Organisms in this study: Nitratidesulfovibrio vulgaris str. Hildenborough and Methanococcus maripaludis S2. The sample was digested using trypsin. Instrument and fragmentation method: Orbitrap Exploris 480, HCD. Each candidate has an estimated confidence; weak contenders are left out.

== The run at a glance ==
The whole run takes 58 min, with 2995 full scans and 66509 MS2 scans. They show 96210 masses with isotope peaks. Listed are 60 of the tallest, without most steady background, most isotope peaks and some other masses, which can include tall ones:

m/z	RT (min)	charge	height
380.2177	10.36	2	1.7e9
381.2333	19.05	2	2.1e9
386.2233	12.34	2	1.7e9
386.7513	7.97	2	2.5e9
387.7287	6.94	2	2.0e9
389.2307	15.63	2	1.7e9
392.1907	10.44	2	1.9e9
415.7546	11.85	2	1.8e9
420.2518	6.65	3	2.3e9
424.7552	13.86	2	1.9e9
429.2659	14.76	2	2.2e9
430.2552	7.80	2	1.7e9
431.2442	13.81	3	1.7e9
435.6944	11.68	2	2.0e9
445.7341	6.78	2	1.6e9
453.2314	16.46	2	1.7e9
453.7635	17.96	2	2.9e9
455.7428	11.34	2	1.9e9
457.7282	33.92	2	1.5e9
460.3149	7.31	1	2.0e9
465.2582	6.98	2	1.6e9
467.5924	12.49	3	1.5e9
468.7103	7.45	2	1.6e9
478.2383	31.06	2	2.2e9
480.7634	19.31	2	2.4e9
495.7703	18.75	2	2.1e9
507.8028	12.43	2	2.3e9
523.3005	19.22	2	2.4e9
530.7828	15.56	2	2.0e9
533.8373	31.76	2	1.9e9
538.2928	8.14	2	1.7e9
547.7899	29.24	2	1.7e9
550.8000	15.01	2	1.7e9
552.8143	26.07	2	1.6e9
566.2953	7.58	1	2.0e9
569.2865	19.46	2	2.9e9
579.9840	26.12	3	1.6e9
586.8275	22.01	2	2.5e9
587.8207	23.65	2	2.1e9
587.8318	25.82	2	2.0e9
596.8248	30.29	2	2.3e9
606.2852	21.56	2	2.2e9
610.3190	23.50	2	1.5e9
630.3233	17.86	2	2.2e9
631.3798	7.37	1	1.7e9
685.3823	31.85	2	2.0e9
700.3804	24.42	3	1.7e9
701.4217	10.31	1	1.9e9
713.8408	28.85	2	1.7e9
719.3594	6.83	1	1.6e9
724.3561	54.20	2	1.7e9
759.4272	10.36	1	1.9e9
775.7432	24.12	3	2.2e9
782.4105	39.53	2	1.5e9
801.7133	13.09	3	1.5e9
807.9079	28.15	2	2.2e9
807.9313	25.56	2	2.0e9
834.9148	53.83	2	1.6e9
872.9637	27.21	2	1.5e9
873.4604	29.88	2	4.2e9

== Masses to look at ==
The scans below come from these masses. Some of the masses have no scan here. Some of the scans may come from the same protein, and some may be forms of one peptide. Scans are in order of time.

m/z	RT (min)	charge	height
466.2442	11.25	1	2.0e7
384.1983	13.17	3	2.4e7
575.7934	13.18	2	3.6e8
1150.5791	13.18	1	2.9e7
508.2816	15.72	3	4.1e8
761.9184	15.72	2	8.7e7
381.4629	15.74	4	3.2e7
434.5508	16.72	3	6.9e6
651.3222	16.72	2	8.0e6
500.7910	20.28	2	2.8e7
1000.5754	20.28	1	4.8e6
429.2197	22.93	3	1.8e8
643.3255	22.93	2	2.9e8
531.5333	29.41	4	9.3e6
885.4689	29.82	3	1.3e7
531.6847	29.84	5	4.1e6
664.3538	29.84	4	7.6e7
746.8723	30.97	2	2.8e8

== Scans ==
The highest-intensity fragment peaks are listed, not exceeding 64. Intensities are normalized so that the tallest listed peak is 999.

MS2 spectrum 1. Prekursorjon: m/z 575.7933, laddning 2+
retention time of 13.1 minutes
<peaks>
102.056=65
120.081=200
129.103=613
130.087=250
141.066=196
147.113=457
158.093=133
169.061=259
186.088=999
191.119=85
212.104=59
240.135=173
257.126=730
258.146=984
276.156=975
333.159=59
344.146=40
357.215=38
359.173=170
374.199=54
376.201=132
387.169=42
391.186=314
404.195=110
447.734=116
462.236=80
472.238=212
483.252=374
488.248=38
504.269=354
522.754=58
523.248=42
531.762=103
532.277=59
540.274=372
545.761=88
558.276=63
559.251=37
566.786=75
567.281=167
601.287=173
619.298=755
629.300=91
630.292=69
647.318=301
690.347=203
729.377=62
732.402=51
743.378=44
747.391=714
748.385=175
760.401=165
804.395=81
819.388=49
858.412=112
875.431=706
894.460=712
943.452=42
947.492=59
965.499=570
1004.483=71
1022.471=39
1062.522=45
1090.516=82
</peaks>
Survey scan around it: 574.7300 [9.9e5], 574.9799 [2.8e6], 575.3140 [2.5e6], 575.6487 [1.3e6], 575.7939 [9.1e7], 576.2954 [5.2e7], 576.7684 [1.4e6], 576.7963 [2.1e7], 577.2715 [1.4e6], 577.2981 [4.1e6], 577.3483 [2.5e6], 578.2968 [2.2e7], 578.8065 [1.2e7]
Candidates:
1. ANAFKDIDEK (prob. 99%)
Source protein: Iron-sulfur cluster-binding protein (DVU_3033, Q726S3, Nitratidesulfovibrio vulgaris)
Labelled peaks:
<peaks>
102.056=65 <E immonium>
120.081=200 <F immonium>
129.103=613 <y1-H2O>
130.087=250 <y1-NH3>
141.066=196 <unknown>
147.113=457 <y1>
158.093=133 <a2>
169.061=259 <b2-NH3>
186.088=999 <b2>
191.119=85 <unknown>
212.104=59 <unknown>
240.135=173 <unknown>
257.126=730 <b3>
258.146=984 <y2-H2O>
276.156=975 <y2>
333.159=59 <int(NAF)>
344.146=40 <int(DID)>
357.215=38 <int(KDI)>
359.173=170 <unknown>
374.199=54 <y6++>
376.201=132 <a4>
387.169=42 <b4-NH3>
391.186=314 <y3>
404.195=110 <b4>
447.734=116 <y7++>
462.236=80 <int(AFKD)>
472.238=212 <unknown>
483.252=374 <y8++>
488.248=38 <unknown>
504.269=354 <y4>
522.754=58 <unknown>
523.248=42 <unknown>
531.762=103 <y9-NH3++>
532.277=59 <unknown>
540.274=372 <y9++>
545.761=88 <unknown>
558.276=63 <unknown>
559.251=37 <unknown>
566.786=75 <parent-H2O++>
567.281=167 <parent-NH3++>
601.287=173 <y5-H2O>
619.298=755 <y5>
629.300=91 <unknown>
630.292=69 <b6-NH3>
647.318=301 <b6>
690.347=203 <unknown>
729.377=62 <y6-H2O>
732.402=51 <unknown>
743.378=44 <b7-NH3>
747.391=714 <y6>
748.385=175 <unknown>
760.401=165 <b7>
804.395=81 <unknown>
819.388=49 <unknown>
858.412=112 <unknown>
875.431=706 <b8>
894.460=712 <y7>
943.452=42 <unknown>
947.492=59 <y8-H2O>
965.499=570 <y8>
1004.483=71 <unknown>
1022.471=39 <unknown>
1062.522=45 <y9-NH3>
1090.516=82 <unknown>
</peaks>

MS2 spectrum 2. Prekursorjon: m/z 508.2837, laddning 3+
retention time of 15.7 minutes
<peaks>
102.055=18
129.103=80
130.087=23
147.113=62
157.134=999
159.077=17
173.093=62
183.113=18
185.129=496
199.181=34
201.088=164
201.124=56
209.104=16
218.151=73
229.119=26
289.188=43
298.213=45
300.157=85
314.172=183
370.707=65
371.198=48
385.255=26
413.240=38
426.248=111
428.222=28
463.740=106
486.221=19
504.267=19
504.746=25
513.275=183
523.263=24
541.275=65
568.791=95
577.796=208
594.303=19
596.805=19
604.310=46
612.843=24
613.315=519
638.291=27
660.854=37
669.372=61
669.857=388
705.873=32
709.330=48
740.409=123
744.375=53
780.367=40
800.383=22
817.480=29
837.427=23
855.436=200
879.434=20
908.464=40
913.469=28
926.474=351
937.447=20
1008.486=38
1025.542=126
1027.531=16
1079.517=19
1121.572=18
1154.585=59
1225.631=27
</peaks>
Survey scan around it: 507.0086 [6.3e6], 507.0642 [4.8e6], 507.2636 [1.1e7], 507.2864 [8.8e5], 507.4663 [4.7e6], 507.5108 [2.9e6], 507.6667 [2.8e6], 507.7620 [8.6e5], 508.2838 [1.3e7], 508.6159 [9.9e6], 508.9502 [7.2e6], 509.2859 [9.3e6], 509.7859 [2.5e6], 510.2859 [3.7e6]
Candidates:
1. AIIAEVADAKDHAAK (prob. 99%)
Source protein: Iron-sulfur cluster-binding protein (DVU_3033, Q726S3, Nitratidesulfovibrio vulgaris)
Labelled peaks:
<peaks>
102.055=18 <E immonium>
129.103=80 <y1-H2O>
130.087=23 <y1-NH3>
147.113=62 <y1>
157.134=999 <a2>
159.077=17 <unknown>
173.093=62 <int(AE-CO)>
183.113=18 <unknown>
185.129=496 <b2>
199.181=34 <unknown>
201.088=164 <int(AE)>
201.124=56 <y2-NH3>
209.104=16 <int(HA)>
218.151=73 <y2>
229.119=26 <int(EV)>
289.188=43 <y3>
298.213=45 <b3>
300.157=85 <int(AEV)>
314.172=183 <int(IAE)>
370.707=65 <y7++>
371.198=48 <unknown>
385.255=26 <unknown>
413.240=38 <int(IAEV)>
426.248=111 <y4>
428.222=28 <y8++>
463.740=106 <y9++>
486.221=19 <unknown>
504.267=19 <y10-H2O++>
504.746=25 <unknown>
513.275=183 <y10++>
523.263=24 <y5-H2O>
541.275=65 <y5>
568.791=95 <y11-H2O++>
577.796=208 <y11++>
594.303=19 <unknown>
596.805=19 <unknown>
604.310=46 <y12-H2O++>
612.843=24 <unknown>
613.315=519 <y12++>
638.291=27 <unknown>
660.854=37 <y13-H2O++>
669.372=61 <y6>
669.857=388 <y13++>
705.873=32 <unknown>
709.330=48 <unknown>
740.409=123 <y7>
744.375=53 <unknown>
780.367=40 <unknown>
800.383=22 <unknown>
817.480=29 <unknown>
837.427=23 <y8-H2O>
855.436=200 <y8>
879.434=20 <unknown>
908.464=40 <y9-H2O>
913.469=28 <unknown>
926.474=351 <y9>
937.447=20 <unknown>
1008.486=38 <unknown>
1025.542=126 <y10>
1027.531=16 <unknown>
1079.517=19 <unknown>
1121.572=18 <unknown>
1154.585=59 <y11>
1225.631=27 <y12>
</peaks>

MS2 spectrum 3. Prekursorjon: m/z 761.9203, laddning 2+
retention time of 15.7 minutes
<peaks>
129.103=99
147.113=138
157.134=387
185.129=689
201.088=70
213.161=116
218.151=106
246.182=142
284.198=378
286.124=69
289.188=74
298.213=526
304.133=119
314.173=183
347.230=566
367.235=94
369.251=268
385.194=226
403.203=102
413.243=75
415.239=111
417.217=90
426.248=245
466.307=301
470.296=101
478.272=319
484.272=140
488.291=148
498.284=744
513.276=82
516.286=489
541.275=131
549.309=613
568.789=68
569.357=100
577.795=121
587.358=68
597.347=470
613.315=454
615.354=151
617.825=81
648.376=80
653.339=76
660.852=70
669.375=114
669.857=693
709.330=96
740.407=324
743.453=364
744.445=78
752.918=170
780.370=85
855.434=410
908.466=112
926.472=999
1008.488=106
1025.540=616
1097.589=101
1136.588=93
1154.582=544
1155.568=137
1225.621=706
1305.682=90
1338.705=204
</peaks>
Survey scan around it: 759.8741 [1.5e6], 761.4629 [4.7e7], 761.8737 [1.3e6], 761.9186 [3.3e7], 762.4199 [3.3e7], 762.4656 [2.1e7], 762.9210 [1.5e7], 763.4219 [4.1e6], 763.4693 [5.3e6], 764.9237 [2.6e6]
Same neutral mass as scan 2, at another charge and at about the same time. The peaks in common include that scan's y9, y10, y10++, y11, y11++, y12, y12++ and y13++.
Candidates:
1. AIIAEVADAKDHAAK (prob. 99%)
Source protein: Iron-sulfur cluster-binding protein (DVU_3033, Q726S3, Nitratidesulfovibrio vulgaris)
Labelled peaks:
<peaks>
129.103=99 <y1-H2O>
147.113=138 <y1>
157.134=387 <a2>
185.129=689 <b2>
201.088=70 <int(AE)>
213.161=116 <unknown>
218.151=106 <y2>
246.182=142 <unknown>
284.198=378 <unknown>
286.124=69 <unknown>
289.188=74 <y3>
298.213=526 <b3>
304.133=119 <unknown>
314.173=183 <int(IAE)>
347.230=566 <unknown>
367.235=94 <unknown>
369.251=268 <b4>
385.194=226 <unknown>
403.203=102 <unknown>
413.243=75 <int(IAEV)>
415.239=111 <unknown>
417.217=90 <unknown>
426.248=245 <y4>
466.307=301 <unknown>
470.296=101 <unknown>
478.272=319 <unknown>
484.272=140 <unknown>
488.291=148 <unknown>
498.284=744 <unknown>
513.276=82 <y10++>
516.286=489 <unknown>
541.275=131 <y5>
549.309=613 <unknown>
568.789=68 <y11-H2O++>
569.357=100 <unknown>
577.795=121 <y11++>
587.358=68 <unknown>
597.347=470 <unknown>
613.315=454 <y12++>
615.354=151 <unknown>
617.825=81 <b12++>
648.376=80 <unknown>
653.339=76 <b13++>
660.852=70 <y13-H2O++>
669.375=114 <y6>
669.857=693 <y13++>
709.330=96 <unknown>
740.407=324 <y7>
743.453=364 <unknown>
744.445=78 <unknown>
752.918=170 <parent-H2O++>
780.370=85 <unknown>
855.434=410 <y8>
908.466=112 <y9-H2O>
926.472=999 <y9>
1008.488=106 <unknown>
1025.540=616 <y10>
1097.589=101 <b11>
1136.588=93 <unknown>
1154.582=544 <y11>
1155.568=137 <unknown>
1225.621=706 <y12>
1305.682=90 <b13>
1338.705=204 <y13>
</peaks>

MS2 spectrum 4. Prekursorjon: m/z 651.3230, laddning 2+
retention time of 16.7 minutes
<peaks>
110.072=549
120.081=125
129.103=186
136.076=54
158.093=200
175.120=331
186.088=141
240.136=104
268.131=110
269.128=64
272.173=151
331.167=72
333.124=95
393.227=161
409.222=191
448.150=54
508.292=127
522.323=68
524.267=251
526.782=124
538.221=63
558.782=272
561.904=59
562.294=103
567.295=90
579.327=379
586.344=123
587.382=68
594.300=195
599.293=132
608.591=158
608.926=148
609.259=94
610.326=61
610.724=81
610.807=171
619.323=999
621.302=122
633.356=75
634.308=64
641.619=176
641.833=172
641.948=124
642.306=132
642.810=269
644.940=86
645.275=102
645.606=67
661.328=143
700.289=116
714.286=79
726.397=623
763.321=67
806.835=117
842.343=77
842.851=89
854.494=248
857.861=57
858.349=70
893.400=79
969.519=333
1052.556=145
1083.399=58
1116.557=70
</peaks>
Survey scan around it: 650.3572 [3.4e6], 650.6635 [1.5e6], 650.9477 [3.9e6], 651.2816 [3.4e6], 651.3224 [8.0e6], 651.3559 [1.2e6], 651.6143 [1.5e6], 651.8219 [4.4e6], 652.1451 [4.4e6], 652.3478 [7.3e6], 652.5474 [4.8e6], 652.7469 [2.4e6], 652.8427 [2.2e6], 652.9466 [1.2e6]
Candidates:
1. NAM(+15.99)DKFAVAYR (prob. 99%)
Source protein: Iron-sulfur cluster-binding protein (DVU_3033, Q726S3, Nitratidesulfovibrio vulgaris)
Labelled peaks:
<peaks>
110.072=549 <unknown>
120.081=125 <F immonium>
129.103=186 <unknown>
136.076=54 <Y immonium>
158.093=200 <a2>
175.120=331 <y1>
186.088=141 <b2>
240.136=104 <unknown>
268.131=110 <unknown>
269.128=64 <b3-CH4SO>
272.173=151 <unknown>
331.167=72 <unknown>
333.124=95 <b3>
393.227=161 <unknown>
409.222=191 <y3>
448.150=54 <b4>
508.292=127 <y4>
522.323=68 <unknown>
524.267=251 <unknown>
526.782=124 <y9-CH4SO++>
538.221=63 <unknown>
558.782=272 <y9++>
561.904=59 <unknown>
562.294=103 <unknown>
567.295=90 <unknown>
579.327=379 <y5>
586.344=123 <unknown>
587.382=68 <unknown>
594.300=195 <y10++>
599.293=132 <unknown>
608.591=158 <unknown>
608.926=148 <unknown>
609.259=94 <unknown>
610.326=61 <unknown>
610.724=81 <unknown>
610.807=171 <unknown>
619.323=999 <parent-CH4SO++>
621.302=122 <unknown>
633.356=75 <unknown>
634.308=64 <unknown>
641.619=176 <unknown>
641.833=172 <unknown>
641.948=124 <unknown>
642.306=132 <unknown>
642.810=269 <parent-NH3++>
644.940=86 <unknown>
645.275=102 <unknown>
645.606=67 <unknown>
661.328=143 <unknown>
700.289=116 <unknown>
714.286=79 <unknown>
726.397=623 <y6>
763.321=67 <unknown>
806.835=117 <unknown>
842.343=77 <unknown>
842.851=89 <unknown>
854.494=248 <y7>
857.861=57 <unknown>
858.349=70 <unknown>
893.400=79 <unknown>
969.519=333 <y8>
1052.556=145 <y9-CH4SO>
1083.399=58 <unknown>
1116.557=70 <y9>
</peaks>

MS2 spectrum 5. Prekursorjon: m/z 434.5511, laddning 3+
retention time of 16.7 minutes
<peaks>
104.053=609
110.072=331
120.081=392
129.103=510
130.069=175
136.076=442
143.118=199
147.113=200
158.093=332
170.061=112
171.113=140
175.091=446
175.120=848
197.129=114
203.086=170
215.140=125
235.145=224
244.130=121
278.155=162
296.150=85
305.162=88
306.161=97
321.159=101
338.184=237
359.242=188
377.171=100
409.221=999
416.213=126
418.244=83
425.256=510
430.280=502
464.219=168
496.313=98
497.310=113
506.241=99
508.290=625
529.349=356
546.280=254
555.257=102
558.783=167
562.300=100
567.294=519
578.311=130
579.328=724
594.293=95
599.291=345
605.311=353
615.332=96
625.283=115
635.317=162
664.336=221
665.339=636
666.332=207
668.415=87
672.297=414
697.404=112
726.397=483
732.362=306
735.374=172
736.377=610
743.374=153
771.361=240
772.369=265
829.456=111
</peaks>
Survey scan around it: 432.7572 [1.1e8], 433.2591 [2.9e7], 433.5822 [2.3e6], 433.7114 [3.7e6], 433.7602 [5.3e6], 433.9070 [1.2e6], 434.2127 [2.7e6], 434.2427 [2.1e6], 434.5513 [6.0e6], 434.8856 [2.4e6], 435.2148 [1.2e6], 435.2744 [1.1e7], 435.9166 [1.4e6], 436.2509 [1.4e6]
Same neutral mass as scan 4, in a different charge state and at about the same time. Recurring here: that scan's y1, y3, y4, y5, y6 and y9++.
Candidates:
1. NAM(+15.99)DKFAVAYR (prob. 99%)
Source protein: Iron-sulfur cluster-binding protein (DVU_3033, Q726S3, Nitratidesulfovibrio vulgaris)
Labelled peaks:
<peaks>
104.053=609 <M immonium>
110.072=331 <unknown>
120.081=392 <F immonium>
129.103=510 <unknown>
130.069=175 <unknown>
136.076=442 <Y immonium>
143.118=199 <unknown>
147.113=200 <unknown>
158.093=332 <a2>
170.061=112 <unknown>
171.113=140 <unknown>
175.091=446 <unknown>
175.120=848 <y1>
197.129=114 <unknown>
203.086=170 <unknown>
215.140=125 <unknown>
235.145=224 <unknown>
244.130=121 <unknown>
278.155=162 <unknown>
296.150=85 <unknown>
305.162=88 <unknown>
306.161=97 <unknown>
321.159=101 <y2-NH3>
338.184=237 <y2>
359.242=188 <unknown>
377.171=100 <unknown>
409.221=999 <y3>
416.213=126 <unknown>
418.244=83 <unknown>
425.256=510 <unknown>
430.280=502 <unknown>
464.219=168 <unknown>
496.313=98 <unknown>
497.310=113 <unknown>
506.241=99 <unknown>
508.290=625 <y4>
529.349=356 <unknown>
546.280=254 <unknown>
555.257=102 <b10-H2O++>
558.783=167 <y9++>
562.300=100 <y5-NH3>
567.294=519 <unknown>
578.311=130 <unknown>
579.328=724 <y5>
594.293=95 <unknown>
599.291=345 <unknown>
605.311=353 <unknown>
615.332=96 <unknown>
625.283=115 <unknown>
635.317=162 <unknown>
664.336=221 <unknown>
665.339=636 <unknown>
666.332=207 <unknown>
668.415=87 <unknown>
672.297=414 <unknown>
697.404=112 <unknown>
726.397=483 <y6>
732.362=306 <unknown>
735.374=172 <unknown>
736.377=610 <unknown>
743.374=153 <unknown>
771.361=240 <unknown>
772.369=265 <unknown>
829.456=111 <unknown>
</peaks>

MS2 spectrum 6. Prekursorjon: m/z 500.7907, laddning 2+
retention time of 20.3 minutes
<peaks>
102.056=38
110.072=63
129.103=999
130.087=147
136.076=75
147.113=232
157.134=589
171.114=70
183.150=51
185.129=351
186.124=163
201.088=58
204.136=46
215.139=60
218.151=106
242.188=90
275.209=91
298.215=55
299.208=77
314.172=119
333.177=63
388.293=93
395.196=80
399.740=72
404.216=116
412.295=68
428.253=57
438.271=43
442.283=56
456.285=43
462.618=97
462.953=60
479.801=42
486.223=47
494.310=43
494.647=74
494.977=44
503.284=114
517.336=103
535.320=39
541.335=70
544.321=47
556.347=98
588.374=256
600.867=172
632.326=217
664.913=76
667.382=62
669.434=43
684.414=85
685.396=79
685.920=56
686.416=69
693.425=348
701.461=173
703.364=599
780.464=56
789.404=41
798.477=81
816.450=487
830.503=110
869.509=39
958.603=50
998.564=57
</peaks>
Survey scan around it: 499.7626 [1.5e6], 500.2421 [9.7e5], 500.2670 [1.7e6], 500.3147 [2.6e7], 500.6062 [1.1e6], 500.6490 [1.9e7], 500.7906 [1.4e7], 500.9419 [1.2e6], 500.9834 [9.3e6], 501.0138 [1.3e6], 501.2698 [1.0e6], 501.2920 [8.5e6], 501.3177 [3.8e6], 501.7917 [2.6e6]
Relative to scan 3, this peptide measures about 522.26 Da lighter. Shared peaks include scan 3's b2, b3, y1 and y2. Shifted by that mass: scan 3's y8 to 333.177 (y3 here), y9 to 404.216 (y4 here), y10 to 503.284 (y5 here), y11 to 632.326 (y6 here), y12 to 703.364 (y7 here).
Candidates:
1. AIIAEVADAK (prob. 99%)
Source protein: Iron-sulfur cluster-binding protein (DVU_3033, Q726S3, Nitratidesulfovibrio vulgaris)
Labelled peaks:
<peaks>
102.056=38 <E immonium>
110.072=63 <unknown>
129.103=999 <y1-H2O>
130.087=147 <y1-NH3>
136.076=75 <unknown>
147.113=232 <y1>
157.134=589 <a2>
171.114=70 <unknown>
183.150=51 <unknown>
185.129=351 <b2>
186.124=163 <unknown>
201.088=58 <unknown>
204.136=46 <unknown>
215.139=60 <unknown>
218.151=106 <y2>
242.188=90 <unknown>
275.209=91 <unknown>
298.215=55 <b3>
299.208=77 <unknown>
314.172=119 <int(IAE)>
333.177=63 <y3>
388.293=93 <unknown>
395.196=80 <unknown>
399.740=72 <unknown>
404.216=116 <y4>
412.295=68 <unknown>
428.253=57 <unknown>
438.271=43 <unknown>
442.283=56 <unknown>
456.285=43 <unknown>
462.618=97 <unknown>
462.953=60 <unknown>
479.801=42 <unknown>
486.223=47 <unknown>
494.310=43 <unknown>
494.647=74 <unknown>
494.977=44 <unknown>
503.284=114 <y5>
517.336=103 <unknown>
535.320=39 <unknown>
541.335=70 <unknown>
544.321=47 <unknown>
556.347=98 <unknown>
588.374=256 <unknown>
600.867=172 <unknown>
632.326=217 <y6>
664.913=76 <unknown>
667.382=62 <unknown>
669.434=43 <unknown>
684.414=85 <unknown>
685.396=79 <unknown>
685.920=56 <unknown>
686.416=69 <unknown>
693.425=348 <unknown>
701.461=173 <unknown>
703.364=599 <y7>
780.464=56 <unknown>
789.404=41 <unknown>
798.477=81 <unknown>
816.450=487 <y8>
830.503=110 <unknown>
869.509=39 <unknown>
958.603=50 <unknown>
998.564=57 <unknown>
</peaks>

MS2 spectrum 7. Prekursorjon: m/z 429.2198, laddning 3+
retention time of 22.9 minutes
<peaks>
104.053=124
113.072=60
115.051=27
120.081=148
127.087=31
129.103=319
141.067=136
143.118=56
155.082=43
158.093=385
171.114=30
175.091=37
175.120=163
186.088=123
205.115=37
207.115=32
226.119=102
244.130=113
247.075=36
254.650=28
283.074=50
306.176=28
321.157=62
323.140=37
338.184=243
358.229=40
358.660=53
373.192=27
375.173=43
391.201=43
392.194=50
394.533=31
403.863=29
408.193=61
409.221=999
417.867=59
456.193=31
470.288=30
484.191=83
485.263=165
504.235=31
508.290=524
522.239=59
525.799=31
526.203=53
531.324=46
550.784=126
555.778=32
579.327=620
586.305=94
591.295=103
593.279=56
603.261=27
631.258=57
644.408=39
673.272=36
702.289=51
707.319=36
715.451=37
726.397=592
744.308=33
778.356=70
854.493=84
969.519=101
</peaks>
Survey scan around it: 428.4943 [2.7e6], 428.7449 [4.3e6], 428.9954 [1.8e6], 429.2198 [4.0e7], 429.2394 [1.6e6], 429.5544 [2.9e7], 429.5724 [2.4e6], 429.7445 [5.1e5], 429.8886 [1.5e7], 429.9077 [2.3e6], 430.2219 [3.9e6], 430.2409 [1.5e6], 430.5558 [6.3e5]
Compared with scan 4, the neutral mass is about 15.99 Da lighter. Shared peaks include scan 4's b2, y1, y3, y4, y5, y6, y7 and y8. Shifted by that mass, divided by the ion's charge: scan 4's y9++ to 550.784, y10++ to 586.305.
Candidates:
1. NAMDKFAVAYR (prob. 99%)
Source protein: Iron-sulfur cluster-binding protein (DVU_3033, Q726S3, Nitratidesulfovibrio vulgaris)
Labelled peaks:
<peaks>
104.053=124 <M immonium>
113.072=60 <unknown>
115.051=27 <unknown>
120.081=148 <F immonium>
127.087=31 <unknown>
129.103=319 <unknown>
141.067=136 <unknown>
143.118=56 <int(AV-CO)>
155.082=43 <unknown>
158.093=385 <a2>
171.114=30 <int(AV)>
175.091=37 <unknown>
175.120=163 <y1>
186.088=123 <b2>
205.115=37 <y3++>
207.115=32 <unknown>
226.119=102 <unknown>
244.130=113 <int(DK)>
247.075=36 <int(MD)>
254.650=28 <y4++>
283.074=50 <unknown>
306.176=28 <unknown>
321.157=62 <y2-NH3>
323.140=37 <unknown>
338.184=243 <y2>
358.229=40 <unknown>
358.660=53 <unknown>
373.192=27 <unknown>
375.173=43 <int(MDK)>
391.201=43 <y10+++>
392.194=50 <y3-NH3>
394.533=31 <unknown>
403.863=29 <unknown>
408.193=61 <unknown>
409.221=999 <y3>
417.867=59 <unknown>
456.193=31 <unknown>
470.288=30 <unknown>
484.191=83 <unknown>
485.263=165 <y8++>
504.235=31 <unknown>
508.290=524 <y4>
522.239=59 <int(MDKF)>
525.799=31 <unknown>
526.203=53 <unknown>
531.324=46 <unknown>
550.784=126 <y9++>
555.778=32 <unknown>
579.327=620 <y5>
586.305=94 <y10++>
591.295=103 <unknown>
593.279=56 <unknown>
603.261=27 <unknown>
631.258=57 <unknown>
644.408=39 <unknown>
673.272=36 <unknown>
702.289=51 <unknown>
707.319=36 <b6>
715.451=37 <unknown>
726.397=592 <y6>
744.308=33 <unknown>
778.356=70 <b7>
854.493=84 <y7>
969.519=101 <y8>
</peaks>

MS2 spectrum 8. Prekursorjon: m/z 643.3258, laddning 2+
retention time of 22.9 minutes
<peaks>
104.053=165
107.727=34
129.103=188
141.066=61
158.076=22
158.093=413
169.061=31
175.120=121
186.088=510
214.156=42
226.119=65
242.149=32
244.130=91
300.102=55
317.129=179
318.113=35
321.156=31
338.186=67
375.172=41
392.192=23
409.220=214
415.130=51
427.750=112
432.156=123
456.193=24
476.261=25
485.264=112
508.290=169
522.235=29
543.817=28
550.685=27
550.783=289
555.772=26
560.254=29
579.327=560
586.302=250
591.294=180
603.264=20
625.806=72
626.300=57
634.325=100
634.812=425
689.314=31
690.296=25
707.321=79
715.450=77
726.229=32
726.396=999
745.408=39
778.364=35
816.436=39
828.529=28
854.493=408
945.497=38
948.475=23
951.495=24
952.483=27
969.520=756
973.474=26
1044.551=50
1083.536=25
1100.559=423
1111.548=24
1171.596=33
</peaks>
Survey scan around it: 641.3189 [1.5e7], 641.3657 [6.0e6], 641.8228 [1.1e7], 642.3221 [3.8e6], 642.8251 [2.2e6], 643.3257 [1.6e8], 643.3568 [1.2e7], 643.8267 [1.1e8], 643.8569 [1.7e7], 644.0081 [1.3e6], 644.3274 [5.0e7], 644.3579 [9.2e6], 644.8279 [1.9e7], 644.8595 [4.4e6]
Same neutral mass as scan 7, in a different charge state and at about the same time. Shared peaks include that scan's y4, y5, y6, y7, y8, y8++, y9++ and y10++.
Candidates:
1. NAMDKFAVAYR (prob. 99%)
Source protein: Iron-sulfur cluster-binding protein (DVU_3033, Q726S3, Nitratidesulfovibrio vulgaris)
Labelled peaks:
<peaks>
104.053=165 <M immonium>
107.727=34 <unknown>
129.103=188 <unknown>
141.066=61 <unknown>
158.076=22 <unknown>
158.093=413 <a2>
169.061=31 <b2-NH3>
175.120=121 <y1>
186.088=510 <b2>
214.156=42 <unknown>
226.119=65 <unknown>
242.149=32 <int(AVA)>
244.130=91 <int(DK)>
300.102=55 <b3-NH3>
317.129=179 <b3>
318.113=35 <int(AMD)>
321.156=31 <y2-NH3>
338.186=67 <y2>
375.172=41 <int(MDK)>
392.192=23 <y3-NH3>
409.220=214 <y3>
415.130=51 <b4-NH3>
427.750=112 <y7++>
432.156=123 <b4>
456.193=24 <unknown>
476.261=25 <y8-H2O++>
485.264=112 <y8++>
508.290=169 <y4>
522.235=29 <unknown>
543.817=28 <unknown>
550.685=27 <unknown>
550.783=289 <y9++>
555.772=26 <unknown>
560.254=29 <b5>
579.327=560 <y5>
586.302=250 <y10++>
591.294=180 <unknown>
603.264=20 <unknown>
625.806=72 <unknown>
626.300=57 <unknown>
634.325=100 <parent-H2O++>
634.812=425 <parent-NH3++>
689.314=31 <b6-H2O>
690.296=25 <b6-NH3>
707.321=79 <b6>
715.450=77 <unknown>
726.229=32 <unknown>
726.396=999 <y6>
745.408=39 <unknown>
778.364=35 <b7>
816.436=39 <unknown>
828.529=28 <unknown>
854.493=408 <y7>
945.497=38 <unknown>
948.475=23 <unknown>
951.495=24 <unknown>
952.483=27 <unknown>
969.520=756 <y8>
973.474=26 <unknown>
1044.551=50 <unknown>
1083.536=25 <y9-NH3>
1100.559=423 <y9>
1111.548=24 <unknown>
1171.596=33 <y10>
</peaks>

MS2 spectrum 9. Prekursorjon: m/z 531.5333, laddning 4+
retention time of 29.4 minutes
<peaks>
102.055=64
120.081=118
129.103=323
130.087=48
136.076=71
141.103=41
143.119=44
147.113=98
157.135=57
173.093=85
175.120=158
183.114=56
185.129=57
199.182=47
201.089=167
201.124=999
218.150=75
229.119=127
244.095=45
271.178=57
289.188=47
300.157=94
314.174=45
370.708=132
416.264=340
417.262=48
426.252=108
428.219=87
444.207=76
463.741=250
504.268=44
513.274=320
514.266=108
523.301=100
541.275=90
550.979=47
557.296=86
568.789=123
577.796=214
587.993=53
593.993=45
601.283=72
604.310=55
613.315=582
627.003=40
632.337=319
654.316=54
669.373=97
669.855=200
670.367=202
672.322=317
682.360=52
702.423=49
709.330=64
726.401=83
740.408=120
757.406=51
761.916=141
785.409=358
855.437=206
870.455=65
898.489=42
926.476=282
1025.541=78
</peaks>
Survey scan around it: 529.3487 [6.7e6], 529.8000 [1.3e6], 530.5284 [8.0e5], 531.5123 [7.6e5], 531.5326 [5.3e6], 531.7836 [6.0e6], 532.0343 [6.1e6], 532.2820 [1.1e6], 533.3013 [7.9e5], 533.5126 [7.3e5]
Against scan 2, this peptide measures about 600.27 Da heavier. Shared peaks include that scan's y8++, y9, y9++, y10, y10++, y11++, y12++ and y13++. Shifted by that mass: scan 2's b2 to 785.409 (b7 here), b3 to 898.489 (b8 here).
Candidates:
1. DIDEKAIIAEVADAKDHAAK (prob. 99%)
Source protein: Iron-sulfur cluster-binding protein (DVU_3033, Q726S3, Nitratidesulfovibrio vulgaris)
Labelled peaks:
<peaks>
102.055=64 <E immonium>
120.081=118 <unknown>
129.103=323 <y1-H2O>
130.087=48 <y1-NH3>
136.076=71 <unknown>
141.103=41 <unknown>
143.119=44 <unknown>
147.113=98 <y1>
157.135=57 <int(AI-CO)>
173.093=85 <int(AE-CO)>
175.120=158 <unknown>
183.114=56 <unknown>
185.129=57 <int(AI)>
199.182=47 <unknown>
201.089=167 <int(AE)>
201.124=999 <a2>
218.150=75 <y2>
229.119=127 <b2>
244.095=45 <unknown>
271.178=57 <y3-H2O>
289.188=47 <y3>
300.157=94 <int(AEV)>
314.174=45 <int(IAE)>
370.708=132 <y7++>
416.264=340 <unknown>
417.262=48 <unknown>
426.252=108 <y4>
428.219=87 <y8++>
444.207=76 <int(DEKA)>
463.741=250 <y9++>
504.268=44 <y10-H2O++>
513.274=320 <y10++>
514.266=108 <unknown>
523.301=100 <unknown>
541.275=90 <y5>
550.979=47 <y16+++>
557.296=86 <unknown>
568.789=123 <y11-H2O++>
577.796=214 <y11++>
587.993=53 <unknown>
593.993=45 <y17+++>
601.283=72 <b5>
604.310=55 <y12-H2O++>
613.315=582 <y12++>
627.003=40 <unknown>
632.337=319 <y18+++>
654.316=54 <b6-H2O>
669.373=97 <y6>
669.855=200 <y13++>
670.367=202 <unknown>
672.322=317 <b6>
682.360=52 <unknown>
702.423=49 <unknown>
709.330=64 <unknown>
726.401=83 <y14++>
740.408=120 <y7>
757.406=51 <unknown>
761.916=141 <y15++>
785.409=358 <b7>
855.437=206 <y8>
870.455=65 <unknown>
898.489=42 <b8>
926.476=282 <y9>
1025.541=78 <y10>
</peaks>

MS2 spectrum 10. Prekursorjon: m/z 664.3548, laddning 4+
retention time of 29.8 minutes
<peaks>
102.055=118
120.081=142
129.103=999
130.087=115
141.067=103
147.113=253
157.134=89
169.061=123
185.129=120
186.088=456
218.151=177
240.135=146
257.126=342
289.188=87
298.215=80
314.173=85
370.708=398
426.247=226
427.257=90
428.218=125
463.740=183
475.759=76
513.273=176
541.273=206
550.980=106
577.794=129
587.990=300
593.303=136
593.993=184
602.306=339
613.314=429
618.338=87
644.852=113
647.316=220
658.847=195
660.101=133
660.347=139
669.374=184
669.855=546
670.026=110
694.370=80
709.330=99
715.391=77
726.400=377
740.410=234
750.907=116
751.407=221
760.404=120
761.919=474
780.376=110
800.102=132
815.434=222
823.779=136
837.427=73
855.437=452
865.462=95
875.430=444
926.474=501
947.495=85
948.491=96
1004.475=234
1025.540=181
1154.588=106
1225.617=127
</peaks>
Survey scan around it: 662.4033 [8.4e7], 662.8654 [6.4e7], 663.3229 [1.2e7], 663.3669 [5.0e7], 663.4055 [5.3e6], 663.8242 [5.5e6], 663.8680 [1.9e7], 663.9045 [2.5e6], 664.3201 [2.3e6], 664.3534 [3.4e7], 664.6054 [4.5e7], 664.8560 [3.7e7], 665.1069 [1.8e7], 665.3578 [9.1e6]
Relative to scan 9, this peptide measures about 531.29 Da heavier. Recurring here: that scan's y10++, y11++, y12++, y13++, y14++, y15++, y16+++ and y17+++. Moved by the same mass: scan 9's b2 to 760.404 (b7 here).
Candidates:
1. ANAFKDIDEKAIIAEVADAKDHAAK (prob. 99%)
Source protein: Iron-sulfur cluster-binding protein (DVU_3033, Q726S3, Nitratidesulfovibrio vulgaris)
Labelled peaks:
<peaks>
102.055=118 <E immonium>
120.081=142 <F immonium>
129.103=999 <y1-H2O>
130.087=115 <y1-NH3>
141.067=103 <unknown>
147.113=253 <y1>
157.134=89 <int(AI-CO)>
169.061=123 <b2-NH3>
185.129=120 <int(AI)>
186.088=456 <b2>
218.151=177 <y2>
240.135=146 <unknown>
257.126=342 <b3>
289.188=87 <y3>
298.215=80 <int(AII)>
314.173=85 <int(IAE)>
370.708=398 <y7++>
426.247=226 <y4>
427.257=90 <int(IIAE)>
428.218=125 <y8++>
463.740=183 <y9++>
475.759=76 <unknown>
513.273=176 <y10++>
541.273=206 <y5>
550.980=106 <y16+++>
577.794=129 <y11++>
587.990=300 <unknown>
593.303=136 <b11-H2O++>
593.993=184 <y17+++>
602.306=339 <b11++>
613.314=429 <y12++>
618.338=87 <unknown>
644.852=113 <unknown>
647.316=220 <b6>
658.847=195 <b12++>
660.101=133 <parent-NH3++++>
660.347=139 <parent-NH3++++ isotope>
669.374=184 <y6>
669.855=546 <y13++>
670.026=110 <y19+++>
694.370=80 <unknown>
709.330=99 <unknown>
715.391=77 <b13++>
726.400=377 <y14++>
740.410=234 <y7>
750.907=116 <b14++>
751.407=221 <unknown>
760.404=120 <b7>
761.919=474 <y15++>
780.376=110 <unknown>
800.102=132 <y22+++>
815.434=222 <b15++>
823.779=136 <y23+++>
837.427=73 <y8-H2O>
855.437=452 <y8>
865.462=95 <unknown>
875.430=444 <b8>
926.474=501 <y9>
947.495=85 <unknown>
948.491=96 <unknown>
1004.475=234 <b9>
1025.540=181 <y10>
1154.588=106 <y11>
1225.617=127 <y12>
</peaks>

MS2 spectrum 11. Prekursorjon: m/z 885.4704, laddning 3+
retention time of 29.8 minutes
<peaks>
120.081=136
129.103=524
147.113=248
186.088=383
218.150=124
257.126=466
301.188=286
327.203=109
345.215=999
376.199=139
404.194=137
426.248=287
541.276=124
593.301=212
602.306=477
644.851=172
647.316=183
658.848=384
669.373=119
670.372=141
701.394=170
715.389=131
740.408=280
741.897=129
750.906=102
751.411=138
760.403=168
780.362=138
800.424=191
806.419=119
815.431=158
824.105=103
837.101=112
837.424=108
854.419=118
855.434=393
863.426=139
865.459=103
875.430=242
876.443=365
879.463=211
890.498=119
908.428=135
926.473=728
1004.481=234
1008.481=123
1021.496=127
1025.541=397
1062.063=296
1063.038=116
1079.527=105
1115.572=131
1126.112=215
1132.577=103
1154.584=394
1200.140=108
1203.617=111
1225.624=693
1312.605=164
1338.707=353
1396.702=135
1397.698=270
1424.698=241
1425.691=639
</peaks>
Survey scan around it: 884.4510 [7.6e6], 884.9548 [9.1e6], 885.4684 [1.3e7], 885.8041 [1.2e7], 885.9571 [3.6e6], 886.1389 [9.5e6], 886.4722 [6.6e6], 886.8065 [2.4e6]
Same neutral mass as scan 10, at another charge and at about the same time. Shared peaks include scan 10's y5, y6, y7, y8, y9, y10, y11 and y12.
Candidates:
1. ANAFKDIDEKAIIAEVADAKDHAAK (prob. 99%)
Source protein: Iron-sulfur cluster-binding protein (DVU_3033, Q726S3, Nitratidesulfovibrio vulgaris)
Labelled peaks:
<peaks>
120.081=136 <F immonium>
129.103=524 <y1-H2O>
147.113=248 <y1>
186.088=383 <b2>
218.150=124 <y2>
257.126=466 <b3>
301.188=286 <unknown>
327.203=109 <unknown>
345.215=999 <unknown>
376.199=139 <a4>
404.194=137 <b4>
426.248=287 <y4>
541.276=124 <y5>
593.301=212 <b11-H2O++>
602.306=477 <b11++>
644.851=172 <unknown>
647.316=183 <b6>
658.848=384 <b12++>
669.373=119 <y6>
670.372=141 <unknown>
701.394=170 <unknown>
715.389=131 <b13++>
740.408=280 <y7>
741.897=129 <unknown>
750.906=102 <b14++>
751.411=138 <b14++ isotope>
760.403=168 <b7>
780.362=138 <unknown>
800.424=191 <unknown>
806.419=119 <b15-H2O++>
815.431=158 <b15++>
824.105=103 <unknown>
837.101=112 <unknown>
837.424=108 <y8-H2O>
854.419=118 <unknown>
855.434=393 <y8>
863.426=139 <unknown>
865.459=103 <unknown>
875.430=242 <b8>
876.443=365 <unknown>
879.463=211 <parent-H2O+++>
890.498=119 <unknown>
908.428=135 <unknown>
926.473=728 <y9>
1004.481=234 <b9>
1008.481=123 <unknown>
1021.496=127 <unknown>
1025.541=397 <y10>
1062.063=296 <y20++>
1063.038=116 <unknown>
1079.527=105 <unknown>
1115.572=131 <unknown>
1126.112=215 <y21++>
1132.577=103 <b10>
1154.584=394 <y11>
1200.140=108 <unknown>
1203.617=111 <unknown>
1225.624=693 <y12>
1312.605=164 <unknown>
1338.707=353 <y13>
1396.702=135 <unknown>
1397.698=270 <unknown>
1424.698=241 <unknown>
1425.691=639 <unknown>
</peaks>

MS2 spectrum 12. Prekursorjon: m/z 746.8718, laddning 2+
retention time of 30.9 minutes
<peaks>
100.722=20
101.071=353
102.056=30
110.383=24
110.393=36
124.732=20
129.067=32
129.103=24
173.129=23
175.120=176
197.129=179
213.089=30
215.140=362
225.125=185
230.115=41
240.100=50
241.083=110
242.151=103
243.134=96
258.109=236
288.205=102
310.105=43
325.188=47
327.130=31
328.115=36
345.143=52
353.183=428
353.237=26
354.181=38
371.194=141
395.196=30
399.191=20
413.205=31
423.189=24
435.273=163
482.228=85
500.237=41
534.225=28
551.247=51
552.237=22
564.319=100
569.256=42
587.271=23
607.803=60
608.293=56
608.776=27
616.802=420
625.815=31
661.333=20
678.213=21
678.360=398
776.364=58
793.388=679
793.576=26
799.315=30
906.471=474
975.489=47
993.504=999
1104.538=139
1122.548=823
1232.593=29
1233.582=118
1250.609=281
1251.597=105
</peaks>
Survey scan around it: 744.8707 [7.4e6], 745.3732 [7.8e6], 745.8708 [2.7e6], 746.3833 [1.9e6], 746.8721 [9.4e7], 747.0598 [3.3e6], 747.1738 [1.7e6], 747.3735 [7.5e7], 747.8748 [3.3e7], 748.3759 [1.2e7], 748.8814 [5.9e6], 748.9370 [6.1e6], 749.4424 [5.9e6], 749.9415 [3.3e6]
Candidates:
1. ELQESLDNEFLR (prob. 99%)
Source protein: Iron-sulfur cluster-binding protein (DVU_3033, Q726S3, Nitratidesulfovibrio vulgaris)
Labelled peaks:
<peaks>
100.722=20 <unknown>
101.071=353 <Q immonium>
102.056=30 <a1>
110.383=24 <unknown>
110.393=36 <unknown>
124.732=20 <unknown>
129.067=32 <unknown>
129.103=24 <unknown>
173.129=23 <unknown>
175.120=176 <y1>
197.129=179 <unknown>
213.089=30 <unknown>
215.140=362 <a2>
225.125=185 <b2-H2O>
230.115=41 <int(QE-CO)>
240.100=50 <int(QE-H2O)>
241.083=110 <unknown>
242.151=103 <int(LQ)>
243.134=96 <b2>
258.109=236 <int(QE)>
288.205=102 <y2>
310.105=43 <unknown>
325.188=47 <unknown>
327.130=31 <int(QES-H2O)>
328.115=36 <unknown>
345.143=52 <int(QES)>
353.183=428 <b3-H2O>
353.237=26 <unknown>
354.181=38 <unknown>
371.194=141 <b3>
395.196=30 <unknown>
399.191=20 <unknown>
413.205=31 <unknown>
423.189=24 <unknown>
435.273=163 <y3>
482.228=85 <b4-H2O>
500.237=41 <b4>
534.225=28 <unknown>
551.247=51 <unknown>
552.237=22 <unknown>
564.319=100 <y4>
569.256=42 <b5-H2O>
587.271=23 <b5>
607.803=60 <unknown>
608.293=56 <unknown>
608.776=27 <unknown>
616.802=420 <y10-H2O++>
625.815=31 <unknown>
661.333=20 <y5-NH3>
678.213=21 <unknown>
678.360=398 <y5>
776.364=58 <y6-NH3>
793.388=679 <y6>
793.576=26 <unknown>
799.315=30 <unknown>
906.471=474 <y7>
975.489=47 <y8-H2O>
993.504=999 <y8>
1104.538=139 <y9-H2O>
1122.548=823 <y9>
1232.593=29 <y10-H2O>
1233.582=118 <y10-NH3>
1250.609=281 <y10>
1251.597=105 <unknown>
</peaks>

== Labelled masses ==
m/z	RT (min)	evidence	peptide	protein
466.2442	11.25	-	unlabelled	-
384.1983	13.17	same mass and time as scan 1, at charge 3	ANAFKDIDEK	Iron-sulfur cluster-binding protein (Q726S3)
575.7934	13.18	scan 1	ANAFKDIDEK	Iron-sulfur cluster-binding protein (Q726S3)
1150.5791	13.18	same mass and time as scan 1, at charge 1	ANAFKDIDEK	Iron-sulfur cluster-binding protein (Q726S3)
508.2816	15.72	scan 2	AIIAEVADAKDHAAK	Iron-sulfur cluster-binding protein (Q726S3)
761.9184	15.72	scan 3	AIIAEVADAKDHAAK	Iron-sulfur cluster-binding protein (Q726S3)
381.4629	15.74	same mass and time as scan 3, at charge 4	AIIAEVADAKDHAAK	Iron-sulfur cluster-binding protein (Q726S3)
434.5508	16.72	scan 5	NAM(+15.99)DKFAVAYR	Iron-sulfur cluster-binding protein (Q726S3)
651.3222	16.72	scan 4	NAM(+15.99)DKFAVAYR	Iron-sulfur cluster-binding protein (Q726S3)
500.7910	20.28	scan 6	AIIAEVADAK	Iron-sulfur cluster-binding protein (Q726S3)
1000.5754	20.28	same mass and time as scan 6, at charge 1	AIIAEVADAK	Iron-sulfur cluster-binding protein (Q726S3)
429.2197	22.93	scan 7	NAMDKFAVAYR	Iron-sulfur cluster-binding protein (Q726S3)
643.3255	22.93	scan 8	NAMDKFAVAYR	Iron-sulfur cluster-binding protein (Q726S3)
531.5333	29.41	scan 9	DIDEKAIIAEVADAKDHAAK	Iron-sulfur cluster-binding protein (Q726S3)
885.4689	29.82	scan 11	ANAFKDIDEKAIIAEVADAKDHAAK	Iron-sulfur cluster-binding protein (Q726S3)
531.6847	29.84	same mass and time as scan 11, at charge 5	ANAFKDIDEKAIIAEVADAKDHAAK	Iron-sulfur cluster-binding protein (Q726S3)
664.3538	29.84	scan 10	ANAFKDIDEKAIIAEVADAKDHAAK	Iron-sulfur cluster-binding protein (Q726S3)
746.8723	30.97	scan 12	ELQESLDNEFLR	Iron-sulfur cluster-binding protein (Q726S3)

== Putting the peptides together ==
- Scans 1, 2, 3, 4, 5, 6, 7, 8, 9, 10, 11 and 12: 7 peptides of Iron-sulfur cluster-binding protein (DVU_3033, Q726S3, Nitratidesulfovibrio vulgaris). These scans cover residues 13-35 and 39-63 of its 717 residues.